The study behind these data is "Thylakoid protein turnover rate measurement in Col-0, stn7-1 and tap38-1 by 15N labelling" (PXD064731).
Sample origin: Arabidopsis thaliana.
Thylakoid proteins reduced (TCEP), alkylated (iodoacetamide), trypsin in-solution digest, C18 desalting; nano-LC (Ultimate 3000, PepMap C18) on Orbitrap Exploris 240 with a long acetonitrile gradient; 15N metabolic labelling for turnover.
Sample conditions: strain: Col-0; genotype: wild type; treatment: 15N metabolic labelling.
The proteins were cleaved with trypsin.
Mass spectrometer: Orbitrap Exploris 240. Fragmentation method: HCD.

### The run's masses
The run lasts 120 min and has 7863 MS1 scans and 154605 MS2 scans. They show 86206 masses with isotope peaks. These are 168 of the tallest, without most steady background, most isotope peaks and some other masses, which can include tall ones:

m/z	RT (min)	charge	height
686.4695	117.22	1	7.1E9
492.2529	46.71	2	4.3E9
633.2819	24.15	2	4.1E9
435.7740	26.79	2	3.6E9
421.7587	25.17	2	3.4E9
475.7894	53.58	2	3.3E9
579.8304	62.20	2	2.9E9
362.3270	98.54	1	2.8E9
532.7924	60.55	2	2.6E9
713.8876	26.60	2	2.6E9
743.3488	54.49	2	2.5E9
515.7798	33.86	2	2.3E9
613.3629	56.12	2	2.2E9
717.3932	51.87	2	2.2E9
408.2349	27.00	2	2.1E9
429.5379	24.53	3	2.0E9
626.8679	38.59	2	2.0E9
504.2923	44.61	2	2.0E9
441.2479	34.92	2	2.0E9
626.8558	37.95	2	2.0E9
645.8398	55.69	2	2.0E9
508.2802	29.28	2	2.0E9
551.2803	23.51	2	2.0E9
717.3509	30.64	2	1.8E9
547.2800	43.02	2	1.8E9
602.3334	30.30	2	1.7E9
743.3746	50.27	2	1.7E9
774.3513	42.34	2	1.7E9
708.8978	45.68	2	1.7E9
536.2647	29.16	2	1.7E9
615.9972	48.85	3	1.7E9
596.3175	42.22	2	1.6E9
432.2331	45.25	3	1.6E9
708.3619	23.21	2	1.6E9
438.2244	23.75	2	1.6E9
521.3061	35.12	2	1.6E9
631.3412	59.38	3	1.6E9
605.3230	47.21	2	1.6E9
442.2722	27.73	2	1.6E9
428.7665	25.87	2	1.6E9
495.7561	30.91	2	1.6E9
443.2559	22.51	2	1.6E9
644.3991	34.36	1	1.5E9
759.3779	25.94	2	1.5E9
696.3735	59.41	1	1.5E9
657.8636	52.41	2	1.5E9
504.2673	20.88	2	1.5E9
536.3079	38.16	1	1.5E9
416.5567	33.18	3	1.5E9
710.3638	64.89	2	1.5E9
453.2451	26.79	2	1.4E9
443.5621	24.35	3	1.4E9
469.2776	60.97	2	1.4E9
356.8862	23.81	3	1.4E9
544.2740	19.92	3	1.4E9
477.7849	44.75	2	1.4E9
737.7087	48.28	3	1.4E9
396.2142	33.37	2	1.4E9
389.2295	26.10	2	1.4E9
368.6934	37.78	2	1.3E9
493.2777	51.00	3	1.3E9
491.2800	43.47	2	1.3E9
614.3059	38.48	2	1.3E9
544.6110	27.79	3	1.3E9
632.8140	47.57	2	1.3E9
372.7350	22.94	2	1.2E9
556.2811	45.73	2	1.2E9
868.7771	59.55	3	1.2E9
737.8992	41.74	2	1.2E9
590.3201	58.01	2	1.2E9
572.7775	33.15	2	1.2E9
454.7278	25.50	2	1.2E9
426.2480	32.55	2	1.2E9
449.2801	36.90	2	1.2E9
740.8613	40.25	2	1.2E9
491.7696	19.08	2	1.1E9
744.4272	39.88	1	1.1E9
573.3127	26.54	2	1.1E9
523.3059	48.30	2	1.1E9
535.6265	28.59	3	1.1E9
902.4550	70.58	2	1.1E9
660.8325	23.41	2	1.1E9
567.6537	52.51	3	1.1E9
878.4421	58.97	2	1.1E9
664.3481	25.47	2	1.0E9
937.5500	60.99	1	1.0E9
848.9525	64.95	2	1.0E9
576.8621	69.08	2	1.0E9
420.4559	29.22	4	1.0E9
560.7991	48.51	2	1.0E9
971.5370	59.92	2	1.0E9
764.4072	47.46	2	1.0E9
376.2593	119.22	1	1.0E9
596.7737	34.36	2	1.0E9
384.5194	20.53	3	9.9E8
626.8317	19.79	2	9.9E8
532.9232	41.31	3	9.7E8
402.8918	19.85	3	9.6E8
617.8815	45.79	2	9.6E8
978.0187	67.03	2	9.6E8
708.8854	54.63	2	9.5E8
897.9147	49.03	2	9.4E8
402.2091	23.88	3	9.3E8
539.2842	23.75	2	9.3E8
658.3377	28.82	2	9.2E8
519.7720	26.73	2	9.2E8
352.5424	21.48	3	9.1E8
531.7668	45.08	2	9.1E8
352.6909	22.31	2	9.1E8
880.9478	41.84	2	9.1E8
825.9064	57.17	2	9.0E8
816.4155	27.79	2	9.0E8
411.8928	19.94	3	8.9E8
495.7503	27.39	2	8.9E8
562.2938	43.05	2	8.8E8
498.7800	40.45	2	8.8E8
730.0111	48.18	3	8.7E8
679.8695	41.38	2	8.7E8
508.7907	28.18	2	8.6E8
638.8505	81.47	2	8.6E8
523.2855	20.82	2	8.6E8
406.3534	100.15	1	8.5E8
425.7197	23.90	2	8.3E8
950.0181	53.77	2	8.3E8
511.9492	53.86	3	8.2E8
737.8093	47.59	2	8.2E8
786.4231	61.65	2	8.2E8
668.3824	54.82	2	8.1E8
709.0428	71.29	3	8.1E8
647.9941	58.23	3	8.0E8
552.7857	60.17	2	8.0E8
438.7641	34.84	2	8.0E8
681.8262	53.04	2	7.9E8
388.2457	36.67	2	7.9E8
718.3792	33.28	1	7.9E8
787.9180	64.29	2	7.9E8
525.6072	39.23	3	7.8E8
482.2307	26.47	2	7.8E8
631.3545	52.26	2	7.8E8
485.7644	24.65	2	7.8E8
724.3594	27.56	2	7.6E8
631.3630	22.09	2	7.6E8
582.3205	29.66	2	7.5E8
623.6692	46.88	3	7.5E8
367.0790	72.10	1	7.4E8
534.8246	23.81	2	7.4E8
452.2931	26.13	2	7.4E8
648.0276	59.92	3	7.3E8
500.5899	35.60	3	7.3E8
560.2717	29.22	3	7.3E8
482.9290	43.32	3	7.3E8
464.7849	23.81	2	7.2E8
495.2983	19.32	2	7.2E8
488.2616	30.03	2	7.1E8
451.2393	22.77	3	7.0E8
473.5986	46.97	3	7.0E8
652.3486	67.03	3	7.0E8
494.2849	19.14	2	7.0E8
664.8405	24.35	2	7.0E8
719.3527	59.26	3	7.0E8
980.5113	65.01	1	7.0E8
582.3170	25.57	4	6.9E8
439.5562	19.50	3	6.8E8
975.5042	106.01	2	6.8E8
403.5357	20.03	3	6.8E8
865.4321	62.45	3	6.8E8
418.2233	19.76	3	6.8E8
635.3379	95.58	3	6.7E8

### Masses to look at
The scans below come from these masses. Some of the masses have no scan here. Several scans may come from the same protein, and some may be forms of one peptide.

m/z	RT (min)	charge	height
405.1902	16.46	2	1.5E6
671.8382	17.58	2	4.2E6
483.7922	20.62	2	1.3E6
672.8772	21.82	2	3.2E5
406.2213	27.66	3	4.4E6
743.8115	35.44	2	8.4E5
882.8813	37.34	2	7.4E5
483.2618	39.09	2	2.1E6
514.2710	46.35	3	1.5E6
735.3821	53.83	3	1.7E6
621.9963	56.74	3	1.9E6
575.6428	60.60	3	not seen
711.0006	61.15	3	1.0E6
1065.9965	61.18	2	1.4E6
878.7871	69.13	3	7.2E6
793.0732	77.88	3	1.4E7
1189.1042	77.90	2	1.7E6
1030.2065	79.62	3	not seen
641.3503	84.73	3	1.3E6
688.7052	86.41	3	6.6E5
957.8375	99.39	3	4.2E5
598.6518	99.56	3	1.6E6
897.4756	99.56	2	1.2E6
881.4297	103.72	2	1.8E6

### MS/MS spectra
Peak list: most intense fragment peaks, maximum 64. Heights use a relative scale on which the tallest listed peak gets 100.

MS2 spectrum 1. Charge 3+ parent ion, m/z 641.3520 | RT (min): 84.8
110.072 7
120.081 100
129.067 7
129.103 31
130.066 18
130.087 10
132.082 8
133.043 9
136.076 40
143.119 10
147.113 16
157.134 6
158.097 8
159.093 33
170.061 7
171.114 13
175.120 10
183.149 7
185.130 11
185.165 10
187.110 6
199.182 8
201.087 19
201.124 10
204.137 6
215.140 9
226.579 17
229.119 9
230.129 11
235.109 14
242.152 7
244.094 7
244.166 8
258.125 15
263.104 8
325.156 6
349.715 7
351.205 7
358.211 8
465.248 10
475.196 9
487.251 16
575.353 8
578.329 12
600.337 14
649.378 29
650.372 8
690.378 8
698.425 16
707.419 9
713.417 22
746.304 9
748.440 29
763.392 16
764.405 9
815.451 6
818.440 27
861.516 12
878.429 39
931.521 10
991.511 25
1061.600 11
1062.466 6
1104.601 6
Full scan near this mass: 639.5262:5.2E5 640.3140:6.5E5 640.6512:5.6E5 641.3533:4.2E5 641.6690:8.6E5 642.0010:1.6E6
Call: KISFVDQILDYIEGGPK
Reliability: confident
From: NAD(P)-binding domain-containing protein (C24_LOCUS6187, A0A5S9WTS3)
Labelled peaks:
- immonium F, 120.081
- y1-H2O, 129.103
- y1-NH3, 130.087
- immonium Y, 136.076
- y1, 147.113
- internal EGG, 244.094
- y2, 244.166
- y4, 358.211
- y5, 487.251
- b5, 575.353
- y6, 600.337
- b6, 690.378
- y7, 763.392
- b7, 818.440
- y8, 878.429
- b8, 931.521
- y9, 991.511
- y10, 1104.601
Likely co-fragmented peptide: FDGNSELVAELVALNGFK, 3+, precursor 641.67. Ions: b2 263.104, y3 351.205, y4 465.248, y5 578.329, y7 748.440, y8 861.516, y10 1061.600

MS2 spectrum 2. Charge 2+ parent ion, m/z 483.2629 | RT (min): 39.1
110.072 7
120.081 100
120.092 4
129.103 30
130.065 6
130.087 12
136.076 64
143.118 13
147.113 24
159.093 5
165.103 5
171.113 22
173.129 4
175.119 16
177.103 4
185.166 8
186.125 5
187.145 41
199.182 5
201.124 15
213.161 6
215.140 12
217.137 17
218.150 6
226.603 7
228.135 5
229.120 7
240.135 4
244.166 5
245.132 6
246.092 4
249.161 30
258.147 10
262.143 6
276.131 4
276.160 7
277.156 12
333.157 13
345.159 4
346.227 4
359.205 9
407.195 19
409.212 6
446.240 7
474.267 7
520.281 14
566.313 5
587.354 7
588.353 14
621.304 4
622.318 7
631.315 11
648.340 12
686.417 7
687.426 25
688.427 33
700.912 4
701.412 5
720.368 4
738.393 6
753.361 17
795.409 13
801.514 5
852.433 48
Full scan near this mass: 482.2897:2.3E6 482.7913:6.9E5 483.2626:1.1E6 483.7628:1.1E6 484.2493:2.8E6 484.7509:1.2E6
Call: LGFQIMEK
Reliability: confident
From: Protein PLASTID MOVEMENT IMPAIRED 1 (PMI1, Q9C8E6)
Labelled peaks:
- immonium F, 120.081
- y1-H2O, 129.103
- y1-NH3, 130.087
- a2, 143.118
- y1, 147.113
- b2, 171.113
- y2-H2O, 258.147
- internal GFQ, 333.157
- y3, 407.195
- b4, 446.240
- y4, 520.281
- y5-NH3, 631.315
- y5, 648.340
- y6, 795.409
- y7, 852.433

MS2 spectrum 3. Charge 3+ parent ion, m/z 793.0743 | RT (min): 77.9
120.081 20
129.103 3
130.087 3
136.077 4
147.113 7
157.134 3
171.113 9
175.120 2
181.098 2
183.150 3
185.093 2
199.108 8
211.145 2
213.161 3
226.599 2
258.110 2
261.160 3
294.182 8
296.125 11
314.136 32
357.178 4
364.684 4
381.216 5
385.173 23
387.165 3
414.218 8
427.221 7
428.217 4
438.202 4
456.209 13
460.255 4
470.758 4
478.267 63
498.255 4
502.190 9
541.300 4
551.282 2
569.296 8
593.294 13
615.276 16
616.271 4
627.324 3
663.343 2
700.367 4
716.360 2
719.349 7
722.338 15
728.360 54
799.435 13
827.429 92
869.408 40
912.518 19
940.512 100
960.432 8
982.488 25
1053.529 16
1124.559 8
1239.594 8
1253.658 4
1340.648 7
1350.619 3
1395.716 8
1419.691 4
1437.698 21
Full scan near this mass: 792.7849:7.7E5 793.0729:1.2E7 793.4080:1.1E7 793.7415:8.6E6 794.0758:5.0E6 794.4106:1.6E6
Call: RDDDLLVLPTDAALFEDPSFK
Reliability: confident
From: L-ascorbate peroxidase T, chloroplastic (APXT, Q42593)
Labelled peaks:
- immonium F, 120.081
- y1-H2O, 129.103
- y1-NH3, 130.087
- y1, 147.113
- internal PT-CO, 171.113
- internal PT-H2O, 181.098
- internal LP-CO, 183.150
- internal PS, 185.093
- internal PT, 199.108
- internal LP, 211.145
- internal LV, 213.161
- internal DAA, 258.110
- internal LF, 261.160
- y2, 294.182
- internal PTD-H2O, 296.125
- internal PTD, 314.136
- b6^2+, 364.684
- y3, 381.216
- internal PTDA, 385.173
- b3, 387.165
- b7^2+, 414.218
- internal LPTD, 427.221
- internal PTDAA, 456.209
- y4-H2O, 460.255
- b8^2+, 470.758
- y4, 478.267
- b4, 502.190
- internal PTDAAL, 569.296
- y5, 593.294
- b5, 615.276
- b11^2+, 627.324
- a6, 700.367
- y13^2+, 719.349
- y6, 722.338
- b6, 728.360
- a7, 799.435
- b7, 827.429
- y7, 869.408
- a8, 912.518
- b8, 940.512
- y8, 982.488
- y9, 1053.529
- y10, 1124.559
- y11, 1239.594
- y12, 1340.648
- b13, 1395.716
- y13-H2O, 1419.691
- y13, 1437.698

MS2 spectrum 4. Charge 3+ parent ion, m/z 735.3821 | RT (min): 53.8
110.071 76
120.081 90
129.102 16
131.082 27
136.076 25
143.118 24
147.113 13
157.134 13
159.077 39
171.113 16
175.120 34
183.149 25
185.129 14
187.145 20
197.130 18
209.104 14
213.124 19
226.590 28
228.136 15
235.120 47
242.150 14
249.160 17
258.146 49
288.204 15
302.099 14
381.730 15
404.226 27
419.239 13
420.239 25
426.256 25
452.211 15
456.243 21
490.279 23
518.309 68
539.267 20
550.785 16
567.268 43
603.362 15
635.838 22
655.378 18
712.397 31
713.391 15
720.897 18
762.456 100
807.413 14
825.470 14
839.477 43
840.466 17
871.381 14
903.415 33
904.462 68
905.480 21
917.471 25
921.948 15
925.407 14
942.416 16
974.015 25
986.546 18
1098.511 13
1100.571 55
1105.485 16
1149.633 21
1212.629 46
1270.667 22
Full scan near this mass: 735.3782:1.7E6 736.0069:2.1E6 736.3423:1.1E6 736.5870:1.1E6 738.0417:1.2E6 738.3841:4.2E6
Call: LAEQDENAAISSNVPYTIIR
Reliability: probable
From: NAD(P)-binding domain-containing protein (C24_LOCUS6187, A0A5S9WTS3)
Labelled peaks:
- immonium Y, 136.076
- a2, 157.134
- y1, 175.120
- b2, 185.129
- y2, 288.204
- y6^2+, 381.730
- y6, 762.456
- b8, 871.381
- b9, 942.416
- y10, 1149.633

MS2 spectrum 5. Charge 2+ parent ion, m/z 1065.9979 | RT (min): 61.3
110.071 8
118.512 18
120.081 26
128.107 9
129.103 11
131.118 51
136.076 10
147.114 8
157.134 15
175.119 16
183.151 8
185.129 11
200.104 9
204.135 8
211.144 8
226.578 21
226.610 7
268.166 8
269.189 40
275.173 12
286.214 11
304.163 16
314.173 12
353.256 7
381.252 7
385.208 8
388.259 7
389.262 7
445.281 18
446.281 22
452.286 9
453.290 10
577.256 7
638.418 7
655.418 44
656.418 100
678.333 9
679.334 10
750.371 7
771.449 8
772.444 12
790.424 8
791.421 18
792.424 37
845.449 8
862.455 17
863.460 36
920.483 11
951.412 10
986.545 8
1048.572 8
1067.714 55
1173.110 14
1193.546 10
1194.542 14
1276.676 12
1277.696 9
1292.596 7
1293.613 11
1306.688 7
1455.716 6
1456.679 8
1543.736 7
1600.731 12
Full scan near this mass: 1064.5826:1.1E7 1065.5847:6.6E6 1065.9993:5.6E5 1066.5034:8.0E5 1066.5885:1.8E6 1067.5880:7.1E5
Call: ALEAFGSYVELTTGDASDER
Reliability: probable
From: NAD(P)-binding domain-containing protein (C24_LOCUS6187, A0A5S9WTS3)
Labelled peaks:
- immonium F, 120.081
- immonium Y, 136.076
- a2, 157.134
- y1, 175.119
- b2, 185.129
- y2, 304.163
- b3, 314.173
- b4, 385.208
- y5, 577.256
- y9, 951.412
- y11, 1193.546
- y11 isotope, 1194.542
- y12, 1292.596

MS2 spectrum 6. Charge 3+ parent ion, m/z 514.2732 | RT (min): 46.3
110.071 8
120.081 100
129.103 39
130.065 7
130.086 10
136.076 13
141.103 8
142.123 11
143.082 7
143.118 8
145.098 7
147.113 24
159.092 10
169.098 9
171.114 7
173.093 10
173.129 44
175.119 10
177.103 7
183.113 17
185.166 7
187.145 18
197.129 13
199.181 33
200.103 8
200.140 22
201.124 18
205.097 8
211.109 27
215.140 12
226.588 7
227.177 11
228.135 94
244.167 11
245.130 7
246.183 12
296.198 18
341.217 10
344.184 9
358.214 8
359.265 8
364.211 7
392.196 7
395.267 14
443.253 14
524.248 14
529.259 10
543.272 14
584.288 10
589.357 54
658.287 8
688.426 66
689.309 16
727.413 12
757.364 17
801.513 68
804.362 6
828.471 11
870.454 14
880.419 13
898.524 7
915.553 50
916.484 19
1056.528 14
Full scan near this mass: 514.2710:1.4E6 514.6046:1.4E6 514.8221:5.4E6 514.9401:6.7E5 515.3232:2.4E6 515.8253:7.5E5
Call: LTAAQWLVEHGMGK
Reliability: probable
From: Protein PLASTID MOVEMENT IMPAIRED 1 (PMI1, Q9C8E6)
Labelled peaks:
- immonium H, 110.071
- y1-H2O, 129.103
- y1-NH3, 130.086
- y1, 147.113
- immonium W, 159.092
- a2, 187.145
- b2-H2O, 197.129
- b2, 215.140
- y4, 392.196
- y5, 529.259
- y10-NH3^2+, 584.288
- y6, 658.287
- y7, 757.364
- y8, 870.454
- y9, 1056.528
Likely co-fragmented peptide: INIVTEIVK, 2+, precursor 514.82. Ions: b2 228.135, y2 246.183, b3 341.217, y3 359.265, y5 589.357, y6 688.426, y7 801.513, y8 915.553

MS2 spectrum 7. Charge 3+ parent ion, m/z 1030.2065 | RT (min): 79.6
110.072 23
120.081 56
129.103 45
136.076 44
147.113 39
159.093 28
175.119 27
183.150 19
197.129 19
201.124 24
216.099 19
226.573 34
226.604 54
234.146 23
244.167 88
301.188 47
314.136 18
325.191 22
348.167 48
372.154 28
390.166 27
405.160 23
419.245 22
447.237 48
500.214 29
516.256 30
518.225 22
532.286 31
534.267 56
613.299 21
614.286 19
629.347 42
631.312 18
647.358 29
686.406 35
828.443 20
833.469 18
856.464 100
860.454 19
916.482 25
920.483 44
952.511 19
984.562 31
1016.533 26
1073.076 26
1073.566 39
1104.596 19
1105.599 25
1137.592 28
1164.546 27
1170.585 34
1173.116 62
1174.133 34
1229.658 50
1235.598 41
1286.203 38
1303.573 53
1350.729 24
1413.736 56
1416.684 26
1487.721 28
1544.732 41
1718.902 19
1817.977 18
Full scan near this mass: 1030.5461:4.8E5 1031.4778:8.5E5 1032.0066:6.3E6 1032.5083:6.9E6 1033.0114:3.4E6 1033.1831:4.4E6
Call: SSNTQLLAELEALSENLYQKPQVSVGNR
Reliability: probable
From: Protein PLASTID MOVEMENT IMPAIRED 1 (PMI1, Q9C8E6)
Labelled peaks:
- immonium Y, 136.076
- y1, 175.119
- internal PQV, 325.191
- b4-H2O, 372.154
- b4, 390.166
- b5-H2O, 500.214
- b5, 518.225
- y5, 532.286
- b6-H2O, 613.299
- b6-NH3, 614.286
- y11-H2O^2+, 629.347
- b6, 631.312
- y8, 856.464
- y16^2+, 916.482
- y9, 984.562
- y18^2+, 1016.533
- y19^2+, 1073.076
- y20^2+, 1137.592
- y21^2+, 1173.116
- y22^2+, 1229.658
- y23^2+, 1286.203
- y15, 1718.902

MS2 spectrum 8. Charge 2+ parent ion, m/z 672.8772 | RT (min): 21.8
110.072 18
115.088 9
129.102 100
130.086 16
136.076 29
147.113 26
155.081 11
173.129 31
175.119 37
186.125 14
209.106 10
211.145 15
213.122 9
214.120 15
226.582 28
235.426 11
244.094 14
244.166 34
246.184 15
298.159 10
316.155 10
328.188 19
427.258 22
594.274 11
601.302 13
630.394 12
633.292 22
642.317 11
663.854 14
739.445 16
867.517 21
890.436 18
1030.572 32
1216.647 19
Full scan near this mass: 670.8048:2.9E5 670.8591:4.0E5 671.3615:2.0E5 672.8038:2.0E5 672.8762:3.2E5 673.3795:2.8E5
Call: KWYGAPELRPK
Reliability: confident
From: NAD(P)-binding domain-containing protein (C24_LOCUS6187, A0A5S9WTS3)
Labelled peaks:
- y1-H2O, 129.102
- y1-NH3, 130.086
- immonium Y, 136.076
- y1, 147.113
- y2, 244.166
- b2-NH3, 298.159
- y6, 739.445
- y8, 867.517
- y9, 1030.572
- y10, 1216.647

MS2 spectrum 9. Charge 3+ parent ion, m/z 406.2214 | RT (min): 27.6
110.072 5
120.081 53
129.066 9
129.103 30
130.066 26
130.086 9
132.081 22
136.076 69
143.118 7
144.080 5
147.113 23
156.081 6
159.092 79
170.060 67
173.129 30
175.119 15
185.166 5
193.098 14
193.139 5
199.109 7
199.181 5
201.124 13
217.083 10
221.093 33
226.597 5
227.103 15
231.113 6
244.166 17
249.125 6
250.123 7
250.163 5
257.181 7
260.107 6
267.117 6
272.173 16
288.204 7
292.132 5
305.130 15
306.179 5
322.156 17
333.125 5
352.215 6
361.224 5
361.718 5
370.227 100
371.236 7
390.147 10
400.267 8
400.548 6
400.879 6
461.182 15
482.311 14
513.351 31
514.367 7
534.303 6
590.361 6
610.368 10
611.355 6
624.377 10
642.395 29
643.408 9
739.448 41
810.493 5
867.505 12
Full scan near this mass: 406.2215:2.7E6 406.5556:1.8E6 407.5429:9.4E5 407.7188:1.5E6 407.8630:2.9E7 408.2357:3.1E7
Relative to scan 8, this peptide measures about 128.10 Da lighter. The peaks in common include that scan's y1, y2, y6 and y8.
Call: WYGAPELRPK
Reliability: confident
From: NAD(P)-binding domain-containing protein (C24_LOCUS6187, A0A5S9WTS3)
Labelled peaks:
- internal GA, 129.066
- y1-H2O, 129.103
- y1-NH3, 130.086
- immonium Y, 136.076
- y1, 147.113
- immonium W, 159.092
- internal YG-CO, 193.098
- internal PE-CO, 199.109
- internal YG, 221.093
- internal PE, 227.103
- y2, 244.166
- y4^2+, 257.181
- internal YGA, 292.132
- a2, 322.156
- y6-H2O^2+, 361.224
- y6-NH3^2+, 361.718
- y6^2+, 370.227
- y3, 400.267
- precursor-NH3^3+, 400.548
- precursor-NH3^3+ isotope, 400.879
- y4, 513.351
- y5, 642.395
- y6, 739.448
- y7, 810.493
- y8, 867.505

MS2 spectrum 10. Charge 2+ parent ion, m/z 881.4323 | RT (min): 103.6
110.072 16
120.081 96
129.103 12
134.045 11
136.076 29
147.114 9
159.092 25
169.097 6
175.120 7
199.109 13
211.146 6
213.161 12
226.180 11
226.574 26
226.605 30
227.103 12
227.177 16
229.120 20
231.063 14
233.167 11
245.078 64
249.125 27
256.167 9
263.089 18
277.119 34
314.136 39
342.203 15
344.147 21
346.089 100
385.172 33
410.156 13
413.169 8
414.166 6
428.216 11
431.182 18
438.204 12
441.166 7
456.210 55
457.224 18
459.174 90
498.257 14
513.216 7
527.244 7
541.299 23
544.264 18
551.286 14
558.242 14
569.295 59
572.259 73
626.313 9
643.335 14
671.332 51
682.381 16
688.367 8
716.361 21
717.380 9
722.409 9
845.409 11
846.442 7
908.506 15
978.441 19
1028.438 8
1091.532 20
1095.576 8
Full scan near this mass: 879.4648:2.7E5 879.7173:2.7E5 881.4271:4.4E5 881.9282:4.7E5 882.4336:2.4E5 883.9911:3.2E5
Call: DDDLLVLPTDAALFED
Reliability: confident
From: L-ascorbate peroxidase T, chloroplastic (APXT, Q42593)
Labelled peaks:
- immonium F, 120.081
- y1, 134.045
- internal PT, 199.109
- internal LP, 211.146
- internal LV, 213.161
- internal LL, 227.177
- internal DL, 229.120
- b2, 231.063
- y2-H2O, 245.078
- internal FE-CO, 249.125
- internal AAL, 256.167
- y2, 263.089
- internal FE, 277.119
- internal PTD, 314.136
- internal DLL, 342.203
- internal DDL, 344.147
- b3, 346.089
- internal PTDA, 385.172
- y3, 410.156
- a4, 431.182
- b4-H2O, 441.166
- internal PTDAA, 456.210
- b4, 459.174
- a5, 544.264
- internal PTDAAL, 569.295
- b5, 572.259
- a6, 643.335
- b6, 671.332
- y9, 978.441
- y10, 1091.532

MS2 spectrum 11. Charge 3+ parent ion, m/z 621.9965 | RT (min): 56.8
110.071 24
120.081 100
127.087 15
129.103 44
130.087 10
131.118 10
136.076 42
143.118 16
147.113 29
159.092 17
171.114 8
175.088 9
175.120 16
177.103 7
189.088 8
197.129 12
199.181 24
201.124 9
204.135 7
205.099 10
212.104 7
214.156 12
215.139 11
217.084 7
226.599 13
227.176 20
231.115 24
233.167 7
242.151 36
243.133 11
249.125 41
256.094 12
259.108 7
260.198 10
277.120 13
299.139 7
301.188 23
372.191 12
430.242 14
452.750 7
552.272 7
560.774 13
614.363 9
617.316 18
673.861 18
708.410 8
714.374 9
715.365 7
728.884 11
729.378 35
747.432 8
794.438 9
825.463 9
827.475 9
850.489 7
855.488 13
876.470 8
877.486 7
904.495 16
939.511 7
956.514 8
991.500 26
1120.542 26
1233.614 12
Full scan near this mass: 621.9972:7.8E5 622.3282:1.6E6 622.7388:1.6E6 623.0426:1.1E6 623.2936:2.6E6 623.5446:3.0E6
Call: EFLQLLEDEETEKLK
Reliability: confident
From: Protein PLASTID MOVEMENT IMPAIRED 1 (PMI1, Q9C8E6)
Labelled peaks:
- immonium F, 120.081
- y1-H2O, 129.103
- y1-NH3, 130.087
- y1, 147.113
- internal LL-CO, 199.181
- internal LQ-CO, 214.156
- internal LE-CO, 215.139
- internal LL, 227.176
- internal LQ, 242.151
- internal LE, 243.133
- a2, 249.125
- b2-H2O, 259.108
- y2, 260.198
- b2, 277.120
- b3-H2O, 372.191
- y9^2+, 560.774
- y10^2+, 617.316
- y11^2+, 673.861
- y12-H2O^2+, 728.884
- y12-NH3^2+, 729.378
- y6, 747.432
- y13^2+, 794.438
- y7, 876.470
- y8, 991.500
- y9, 1120.542
- y10, 1233.614

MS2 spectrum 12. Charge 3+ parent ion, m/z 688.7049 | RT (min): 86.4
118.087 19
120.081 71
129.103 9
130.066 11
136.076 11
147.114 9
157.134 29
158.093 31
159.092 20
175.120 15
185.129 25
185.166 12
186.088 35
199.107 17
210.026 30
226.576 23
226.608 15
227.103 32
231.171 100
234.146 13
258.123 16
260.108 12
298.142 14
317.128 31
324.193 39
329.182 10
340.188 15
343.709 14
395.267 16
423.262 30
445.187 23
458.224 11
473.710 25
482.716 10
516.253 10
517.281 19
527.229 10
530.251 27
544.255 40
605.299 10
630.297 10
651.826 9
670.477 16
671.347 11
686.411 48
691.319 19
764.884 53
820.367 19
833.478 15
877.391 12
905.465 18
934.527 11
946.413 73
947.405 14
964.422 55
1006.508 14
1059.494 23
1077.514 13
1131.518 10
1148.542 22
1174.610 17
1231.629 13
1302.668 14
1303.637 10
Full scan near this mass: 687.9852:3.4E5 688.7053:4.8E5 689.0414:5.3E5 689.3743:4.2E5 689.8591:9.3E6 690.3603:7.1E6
Call: [Gln->pyro-Glu]-QIVVLPEAGPATGFELFHR
Reliability: confident
From: Protein PLASTID MOVEMENT IMPAIRED 1 (PMI1, Q9C8E6)
Labelled peaks:
- immonium F, 120.081
- y1-NH3, 158.093
- y1, 175.120
- internal PEA, 298.142
- b3, 324.193
- internal LPE, 340.188
- a4, 395.267
- b4, 423.262
- y14^2+, 764.884
- b8, 833.478
- y7, 905.465
- y8, 1006.508
- y10, 1174.610
- y11, 1231.629
- y12, 1302.668

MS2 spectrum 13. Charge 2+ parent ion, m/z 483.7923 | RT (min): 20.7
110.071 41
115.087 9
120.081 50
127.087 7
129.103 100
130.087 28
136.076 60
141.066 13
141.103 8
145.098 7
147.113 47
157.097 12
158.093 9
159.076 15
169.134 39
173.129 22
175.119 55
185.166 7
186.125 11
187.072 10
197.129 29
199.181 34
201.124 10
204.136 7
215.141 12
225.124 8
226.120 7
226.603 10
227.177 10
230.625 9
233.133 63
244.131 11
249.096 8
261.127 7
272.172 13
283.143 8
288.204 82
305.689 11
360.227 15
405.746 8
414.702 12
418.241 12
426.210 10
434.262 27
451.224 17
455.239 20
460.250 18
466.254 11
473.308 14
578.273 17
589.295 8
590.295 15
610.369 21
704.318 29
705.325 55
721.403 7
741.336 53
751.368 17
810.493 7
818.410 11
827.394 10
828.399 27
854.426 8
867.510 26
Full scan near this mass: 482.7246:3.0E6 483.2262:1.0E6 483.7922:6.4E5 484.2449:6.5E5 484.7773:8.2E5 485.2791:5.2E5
Call: VGSLHIGGVK
Reliability: confident
From: Protein PLASTID MOVEMENT IMPAIRED 1 (PMI1, Q9C8E6)
Labelled peaks:
- immonium H, 110.071
- a2, 129.103
- y1-NH3, 130.087
- y1, 147.113
- b2, 157.097
- b3-H2O, 226.120
- b3, 244.131
- y6^2+, 305.689
- y4, 360.227
- y8^2+, 405.746
- y9^2+, 434.262
- y5, 473.308
- y6, 610.369
- b8, 721.403
- y8, 810.493
- y9, 867.510

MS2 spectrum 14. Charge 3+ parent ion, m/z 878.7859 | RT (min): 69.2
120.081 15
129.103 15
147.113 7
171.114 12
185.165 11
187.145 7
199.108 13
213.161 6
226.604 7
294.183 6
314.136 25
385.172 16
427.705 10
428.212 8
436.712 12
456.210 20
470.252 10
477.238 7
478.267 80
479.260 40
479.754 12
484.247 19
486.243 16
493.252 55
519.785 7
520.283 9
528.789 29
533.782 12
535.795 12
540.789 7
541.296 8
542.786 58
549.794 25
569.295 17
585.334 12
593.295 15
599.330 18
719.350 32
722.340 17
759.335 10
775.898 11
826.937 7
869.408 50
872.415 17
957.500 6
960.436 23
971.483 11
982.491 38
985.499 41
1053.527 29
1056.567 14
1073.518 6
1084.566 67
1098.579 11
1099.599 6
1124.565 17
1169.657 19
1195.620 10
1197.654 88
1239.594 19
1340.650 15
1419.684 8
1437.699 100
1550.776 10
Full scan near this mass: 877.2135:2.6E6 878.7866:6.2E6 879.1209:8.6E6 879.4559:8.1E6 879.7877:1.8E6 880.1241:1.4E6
Relative to scan 3, this peptide measures about 257.13 Da heavier. Recurring here: that scan's y7, y8, y9, y10, y11, y12, y13 and y13^2+. Shifted by that mass, divided by the ion's charge: that scan's b4 to 759.335 (b6 here), b5 to 872.415 (b7 here), b6 to 985.499 (b8 here), b6^2+ to 493.252 (b8^2+ here), b7 to 1084.566 (b9 here).
Call: EKRDDDLLVLPTDAALFEDPSFK
Reliability: confident
From: L-ascorbate peroxidase T, chloroplastic (APXT, Q42593)
Labelled peaks:
- immonium F, 120.081
- y1-H2O, 129.103
- y1, 147.113
- internal PT-CO, 171.114
- internal LV-CO, 185.165
- internal PT, 199.108
- internal LV, 213.161
- y2, 294.183
- internal PTD, 314.136
- internal PTDA, 385.172
- b7-H2O^2+, 427.705
- b7^2+, 436.712
- internal PTDAA, 456.210
- y4, 478.267
- b8-H2O^2+, 484.247
- b8^2+, 493.252
- b9-H2O^2+, 533.782
- b9^2+, 542.786
- internal PTDAAL, 569.295
- y5, 593.295
- b10^2+, 599.330
- y13^2+, 719.350
- y6, 722.340
- b6, 759.335
- y14^2+, 775.898
- b15^2+, 826.937
- y7, 869.408
- b7, 872.415
- a8, 957.500
- y8, 982.491
- b8, 985.499
- y9, 1053.527
- a9, 1056.567
- b9, 1084.566
- y10, 1124.565
- a10, 1169.657
- b10, 1197.654
- y11, 1239.594
- y12, 1340.650
- y13-H2O, 1419.684
- y13, 1437.699
- y14, 1550.776

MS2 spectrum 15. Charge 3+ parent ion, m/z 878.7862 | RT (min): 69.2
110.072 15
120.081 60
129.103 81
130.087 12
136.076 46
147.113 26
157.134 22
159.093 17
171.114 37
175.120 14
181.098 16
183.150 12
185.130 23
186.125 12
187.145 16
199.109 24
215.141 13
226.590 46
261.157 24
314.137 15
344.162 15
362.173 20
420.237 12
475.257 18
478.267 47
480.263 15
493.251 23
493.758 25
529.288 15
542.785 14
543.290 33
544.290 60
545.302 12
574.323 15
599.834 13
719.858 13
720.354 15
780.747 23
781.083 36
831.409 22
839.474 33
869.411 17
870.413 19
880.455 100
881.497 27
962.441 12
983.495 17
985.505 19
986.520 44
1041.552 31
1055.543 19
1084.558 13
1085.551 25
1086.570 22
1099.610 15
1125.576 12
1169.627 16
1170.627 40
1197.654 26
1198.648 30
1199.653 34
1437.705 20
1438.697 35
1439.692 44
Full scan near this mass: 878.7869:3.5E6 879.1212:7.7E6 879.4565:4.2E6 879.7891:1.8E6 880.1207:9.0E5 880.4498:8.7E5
The same precursor as scan 14 and at about the same time. Shared peaks include that scan's b8^2+, b9, b9^2+, b10, y1, y4, y7 and y13.
Call: EKRDDDLLVLPTDAALFEDPSFK
Reliability: probable
From: L-ascorbate peroxidase T, chloroplastic (APXT, Q42593)
Labelled peaks:
- immonium F, 120.081
- y1-H2O, 129.103
- y1-NH3, 130.087
- y1, 147.113
- b5-NH3^2+, 314.137
- y4, 478.267
- b8^2+, 493.251
- b9^2+, 542.785
- y7, 869.411
- b8, 985.505
- b9, 1084.558
- b10, 1197.654
- b10 isotope, 1198.648
- b10 2nd isotope, 1199.653
- y13, 1437.705

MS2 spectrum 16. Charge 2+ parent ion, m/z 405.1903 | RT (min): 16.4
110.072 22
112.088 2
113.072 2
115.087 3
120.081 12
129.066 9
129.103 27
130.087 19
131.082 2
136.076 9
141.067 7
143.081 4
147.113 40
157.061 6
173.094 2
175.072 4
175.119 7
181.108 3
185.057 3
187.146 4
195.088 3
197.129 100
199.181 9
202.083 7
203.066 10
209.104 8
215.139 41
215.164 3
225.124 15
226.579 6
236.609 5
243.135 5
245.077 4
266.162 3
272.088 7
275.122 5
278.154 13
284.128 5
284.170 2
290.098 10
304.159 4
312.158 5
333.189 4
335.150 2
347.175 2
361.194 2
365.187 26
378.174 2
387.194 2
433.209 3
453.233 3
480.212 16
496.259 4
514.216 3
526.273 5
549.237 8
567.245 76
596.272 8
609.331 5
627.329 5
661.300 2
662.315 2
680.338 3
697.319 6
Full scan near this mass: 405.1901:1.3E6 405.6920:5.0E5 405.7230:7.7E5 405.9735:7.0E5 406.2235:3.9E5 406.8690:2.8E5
Call: ELSDSMK
Reliability: confident
From: L-ascorbate peroxidase T, chloroplastic (APXT, Q42593)
Labelled peaks:
- y1-H2O, 129.103
- y1-NH3, 130.087
- y1, 147.113
- internal SD-CO, 175.072
- internal SD-H2O, 185.057
- internal SD, 203.066
- a2, 215.139
- b2-H2O, 225.124
- b2, 243.135
- internal SDS-H2O, 272.088
- y5-H2O^2+, 275.122
- y2, 278.154
- y5^2+, 284.128
- internal SDS, 290.098
- b3-H2O, 312.158
- y3-H2O, 347.175
- y3, 365.187
- y4, 480.212
- b5-H2O, 514.216
- y5-H2O, 549.237
- y5, 567.245
- y6-H2O, 662.315
- y6, 680.338

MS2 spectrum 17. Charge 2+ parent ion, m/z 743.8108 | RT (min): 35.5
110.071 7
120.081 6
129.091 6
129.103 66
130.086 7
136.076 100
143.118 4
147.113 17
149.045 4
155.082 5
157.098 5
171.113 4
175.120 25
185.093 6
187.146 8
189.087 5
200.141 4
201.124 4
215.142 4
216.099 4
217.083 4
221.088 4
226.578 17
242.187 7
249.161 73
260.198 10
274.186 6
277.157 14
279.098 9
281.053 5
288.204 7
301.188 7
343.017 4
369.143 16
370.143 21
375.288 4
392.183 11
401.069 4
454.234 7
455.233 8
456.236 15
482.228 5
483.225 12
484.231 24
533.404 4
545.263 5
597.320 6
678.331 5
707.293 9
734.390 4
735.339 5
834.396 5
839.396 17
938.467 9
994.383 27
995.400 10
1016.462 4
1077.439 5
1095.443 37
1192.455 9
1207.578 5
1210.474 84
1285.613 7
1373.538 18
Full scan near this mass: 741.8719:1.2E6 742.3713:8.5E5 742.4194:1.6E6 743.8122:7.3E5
Call: IYDSC[Carbamidomethyl]C[Carbamidomethyl]PRQC[Carbamidomethyl]K
Reliability: possible
From: ADP-ribosyl cyclase/cyclic ADP-ribose hydrolase (C24_LOCUS8673, A0A5S9X0S3), if the peptide is right
Labelled peaks:
- y1-H2O, 129.103
- y1-NH3, 130.086
- immonium Y, 136.076
- y1, 147.113
- a2, 249.161
- b2, 277.157
- internal YD, 279.098
- b3, 392.183
- y8-H2O, 1077.439
- y8, 1095.443
- y9-H2O, 1192.455
- y9, 1210.474
- y10, 1373.538

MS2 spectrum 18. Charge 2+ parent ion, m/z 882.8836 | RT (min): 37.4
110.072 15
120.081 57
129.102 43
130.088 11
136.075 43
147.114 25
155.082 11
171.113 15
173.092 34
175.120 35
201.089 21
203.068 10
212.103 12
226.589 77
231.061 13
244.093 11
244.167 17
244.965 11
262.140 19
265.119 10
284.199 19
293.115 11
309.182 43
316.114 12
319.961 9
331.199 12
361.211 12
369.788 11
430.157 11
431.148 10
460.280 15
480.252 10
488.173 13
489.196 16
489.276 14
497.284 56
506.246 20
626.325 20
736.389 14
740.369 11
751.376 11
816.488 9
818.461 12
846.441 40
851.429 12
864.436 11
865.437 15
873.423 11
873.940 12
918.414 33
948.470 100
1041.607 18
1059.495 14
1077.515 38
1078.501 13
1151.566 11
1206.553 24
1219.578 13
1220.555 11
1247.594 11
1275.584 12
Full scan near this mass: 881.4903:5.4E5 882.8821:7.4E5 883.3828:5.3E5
Call: AEDDQEEPDFEVVDK
Reliability: confident
From: Protein PLASTID MOVEMENT IMPAIRED 1 (PMI1, Q9C8E6)
Labelled peaks:
- immonium F, 120.081
- y1-H2O, 129.102
- y1-NH3, 130.088
- y1, 147.114
- a2, 173.092
- b2, 201.089
- y2, 262.140
- b3, 316.114
- y3, 361.211
- b4, 431.148
- y4, 460.280
- y6, 736.389
- y7, 851.429
- y8, 948.470
- y9-H2O, 1059.495
- y9, 1077.515
- y10, 1206.553

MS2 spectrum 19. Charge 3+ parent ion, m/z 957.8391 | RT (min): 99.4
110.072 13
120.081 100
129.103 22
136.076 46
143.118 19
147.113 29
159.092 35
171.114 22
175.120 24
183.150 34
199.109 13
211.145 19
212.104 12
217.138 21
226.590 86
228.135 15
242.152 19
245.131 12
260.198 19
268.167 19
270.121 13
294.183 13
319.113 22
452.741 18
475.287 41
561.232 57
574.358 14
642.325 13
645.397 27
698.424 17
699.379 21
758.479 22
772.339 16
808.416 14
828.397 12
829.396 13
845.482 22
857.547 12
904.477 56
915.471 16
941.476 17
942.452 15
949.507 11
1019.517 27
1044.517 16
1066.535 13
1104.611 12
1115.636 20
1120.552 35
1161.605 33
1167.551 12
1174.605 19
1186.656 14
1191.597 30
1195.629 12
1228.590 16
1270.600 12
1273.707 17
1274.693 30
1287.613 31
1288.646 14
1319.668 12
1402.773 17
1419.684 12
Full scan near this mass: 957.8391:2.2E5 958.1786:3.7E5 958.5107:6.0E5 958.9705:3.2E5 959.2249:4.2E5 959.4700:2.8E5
Call: IMTGIWNVEENPLTSAEEVLAVSLQK
Reliability: confident
From: Protein PLASTID MOVEMENT IMPAIRED 1 (PMI1, Q9C8E6)
Labelled peaks:
- y1-H2O, 129.103
- y1, 147.113
- immonium W, 159.092
- a2, 217.138
- b2, 245.131
- y4, 475.287
- y5, 574.358
- y6, 645.397
- y7, 758.479
- y8, 857.547
- b8, 915.471
- b9, 1044.517
- y10, 1115.636
- y11, 1186.656
- b11-NH3, 1270.600
- y12, 1273.707
- b11, 1287.613

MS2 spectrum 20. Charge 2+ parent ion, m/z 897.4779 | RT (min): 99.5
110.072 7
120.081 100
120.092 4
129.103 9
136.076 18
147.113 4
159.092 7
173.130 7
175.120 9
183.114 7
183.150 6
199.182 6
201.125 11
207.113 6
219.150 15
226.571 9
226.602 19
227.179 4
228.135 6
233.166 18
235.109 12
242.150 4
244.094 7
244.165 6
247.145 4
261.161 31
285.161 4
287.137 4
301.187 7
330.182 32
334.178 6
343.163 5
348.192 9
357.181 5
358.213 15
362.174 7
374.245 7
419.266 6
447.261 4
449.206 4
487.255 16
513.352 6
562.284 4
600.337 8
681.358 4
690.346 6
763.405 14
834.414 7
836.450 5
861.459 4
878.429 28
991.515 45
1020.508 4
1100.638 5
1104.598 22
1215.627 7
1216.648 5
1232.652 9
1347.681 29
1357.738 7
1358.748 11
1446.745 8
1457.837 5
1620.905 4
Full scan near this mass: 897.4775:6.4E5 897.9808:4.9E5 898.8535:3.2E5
Compared with scan 1, this peptide measures about 128.09 Da lighter. Recurring here: that scan's y2, y4, y5, y6, y7, y8, y9 and y10. Moved by the same mass: scan 1's b5 to 447.261 (b4 here), b6 to 562.284 (b5 here), b7 to 690.346 (b6 here).
Call: ISFVDQILDYIEGGPK
Reliability: confident
From: NAD(P)-binding domain-containing protein (C24_LOCUS6187, A0A5S9WTS3)
Labelled peaks:
- immonium F, 120.081
- y1-H2O, 129.103
- immonium Y, 136.076
- y1, 147.113
- a2, 173.130
- b2-H2O, 183.114
- b2, 201.125
- internal SF-CO, 207.113
- internal FV-CO, 219.150
- internal SF, 235.109
- internal QI, 242.150
- internal DQ, 244.094
- y2, 244.165
- internal FV, 247.145
- y3, 301.187
- b3-H2O, 330.182
- internal SFV, 334.178
- internal VDQ, 343.163
- b3, 348.192
- y4, 358.213
- internal FVD, 362.174
- a4, 419.266
- b4, 447.261
- internal SFVD, 449.206
- y5, 487.255
- b5, 562.284
- y6, 600.337
- b6, 690.346
- y7, 763.405
- y8, 878.429
- y9, 991.515
- y10, 1104.598
- y11-NH3, 1215.627
- y11, 1232.652
- y12, 1347.681
- y13, 1446.745

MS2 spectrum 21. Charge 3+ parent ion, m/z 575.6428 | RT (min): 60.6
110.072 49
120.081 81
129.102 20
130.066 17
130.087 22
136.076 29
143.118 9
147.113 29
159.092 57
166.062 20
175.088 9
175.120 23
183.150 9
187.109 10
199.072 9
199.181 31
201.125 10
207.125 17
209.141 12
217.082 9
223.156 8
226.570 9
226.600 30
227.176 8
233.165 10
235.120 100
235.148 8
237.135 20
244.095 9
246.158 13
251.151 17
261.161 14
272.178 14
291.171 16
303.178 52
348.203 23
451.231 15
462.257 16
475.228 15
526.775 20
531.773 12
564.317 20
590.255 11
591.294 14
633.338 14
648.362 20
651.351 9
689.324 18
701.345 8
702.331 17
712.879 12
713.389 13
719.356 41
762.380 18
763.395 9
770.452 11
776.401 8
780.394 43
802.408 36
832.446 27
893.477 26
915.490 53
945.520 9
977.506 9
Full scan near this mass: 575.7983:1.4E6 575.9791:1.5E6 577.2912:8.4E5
Call: HVVDLSELIQESVEK
Reliability: confident
From: Protein PLASTID MOVEMENT IMPAIRED 1 (PMI1, Q9C8E6)
Labelled peaks:
- immonium H, 110.072
- y1-H2O, 129.102
- y2-NH3^2+, 130.066
- y1-NH3, 130.087
- y1, 147.113
- a2, 209.141
- b2, 237.135
- b4, 451.231
- y4, 462.257
- b5, 564.317
- y5, 591.294
- b6-H2O, 633.338
- b6, 651.351
- y6-H2O, 701.345
- y6-NH3, 702.331
- y6, 719.356
- b7-H2O, 762.380
- b7, 780.394
- y7, 832.446
- b8, 893.477
- y8, 945.520

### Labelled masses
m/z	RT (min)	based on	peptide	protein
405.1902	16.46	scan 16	ELSDSMK	APXT
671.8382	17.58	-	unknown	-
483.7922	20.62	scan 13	VGSLHIGGVK	PMI1
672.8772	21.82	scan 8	KWYGAPELRPK	NAD(P)-binding domain-containing protein (A0A5S9WTS3)
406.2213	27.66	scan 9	WYGAPELRPK	NAD(P)-binding domain-containing protein (A0A5S9WTS3)
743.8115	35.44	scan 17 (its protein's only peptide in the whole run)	IYDSC[Carbamidomethyl]C[Carbamidomethyl]PRQC[Carbamidomethyl]K (only a guess)	ADP-ribosyl cyclase/cyclic ADP-ribose hydrolase (A0A5S9X0S3), if the peptide is right (rests on one peptide)
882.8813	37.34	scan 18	AEDDQEEPDFEVVDK	PMI1
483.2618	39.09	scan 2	LGFQIMEK	PMI1
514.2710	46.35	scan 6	LTAAQWLVEHGMGK	PMI1
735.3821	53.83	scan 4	LAEQDENAAISSNVPYTIIR	NAD(P)-binding domain-containing protein (A0A5S9WTS3)
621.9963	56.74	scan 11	EFLQLLEDEETEKLK	PMI1
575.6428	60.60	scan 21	HVVDLSELIQESVEK	PMI1
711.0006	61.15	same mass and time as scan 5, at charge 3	ALEAFGSYVELTTGDASDER	NAD(P)-binding domain-containing protein (A0A5S9WTS3)
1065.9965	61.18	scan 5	ALEAFGSYVELTTGDASDER	NAD(P)-binding domain-containing protein (A0A5S9WTS3)
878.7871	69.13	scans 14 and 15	EKRDDDLLVLPTDAALFEDPSFK	APXT
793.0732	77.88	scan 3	RDDDLLVLPTDAALFEDPSFK	APXT
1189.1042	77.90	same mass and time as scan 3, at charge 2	RDDDLLVLPTDAALFEDPSFK	APXT
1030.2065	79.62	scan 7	SSNTQLLAELEALSENLYQKPQVSVGNR	PMI1
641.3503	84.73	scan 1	KISFVDQILDYIEGGPK	NAD(P)-binding domain-containing protein (A0A5S9WTS3)
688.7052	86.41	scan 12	[Gln->pyro-Glu]-QIVVLPEAGPATGFELFHR	PMI1
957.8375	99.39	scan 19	IMTGIWNVEENPLTSAEEVLAVSLQK	PMI1
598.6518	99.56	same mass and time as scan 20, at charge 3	ISFVDQILDYIEGGPK	NAD(P)-binding domain-containing protein (A0A5S9WTS3)
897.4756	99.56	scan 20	ISFVDQILDYIEGGPK	NAD(P)-binding domain-containing protein (A0A5S9WTS3)
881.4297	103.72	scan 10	DDDLLVLPTDAALFED	APXT

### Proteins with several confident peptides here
- Scans 1, 4, 5, 8, 9 and 20: 6 peptides of NAD(P)-binding domain-containing protein (C24_LOCUS6187, A0A5S9WTS3). These scans cover residues 86-102, 105-115, 175-194 and 252-271 of its 347 residues.
- Scans 2, 6, 7, 11, 12, 13, 18, 19 and 21: 9 peptides of Protein PLASTID MOVEMENT IMPAIRED 1 (PMI1, Q9C8E6). These scans cover residues 10-37, 236-250, 280-287, 380-394, 477-491, 560-578, 651-676, 767-776 and 785-798 of its 843 residues.
- Scans 3, 10, 14, 15 and 16: 4 peptides of L-ascorbate peroxidase T, chloroplastic (APXT, Q42593). These scans cover residues 290-312 and 369-375 of its 426 residues.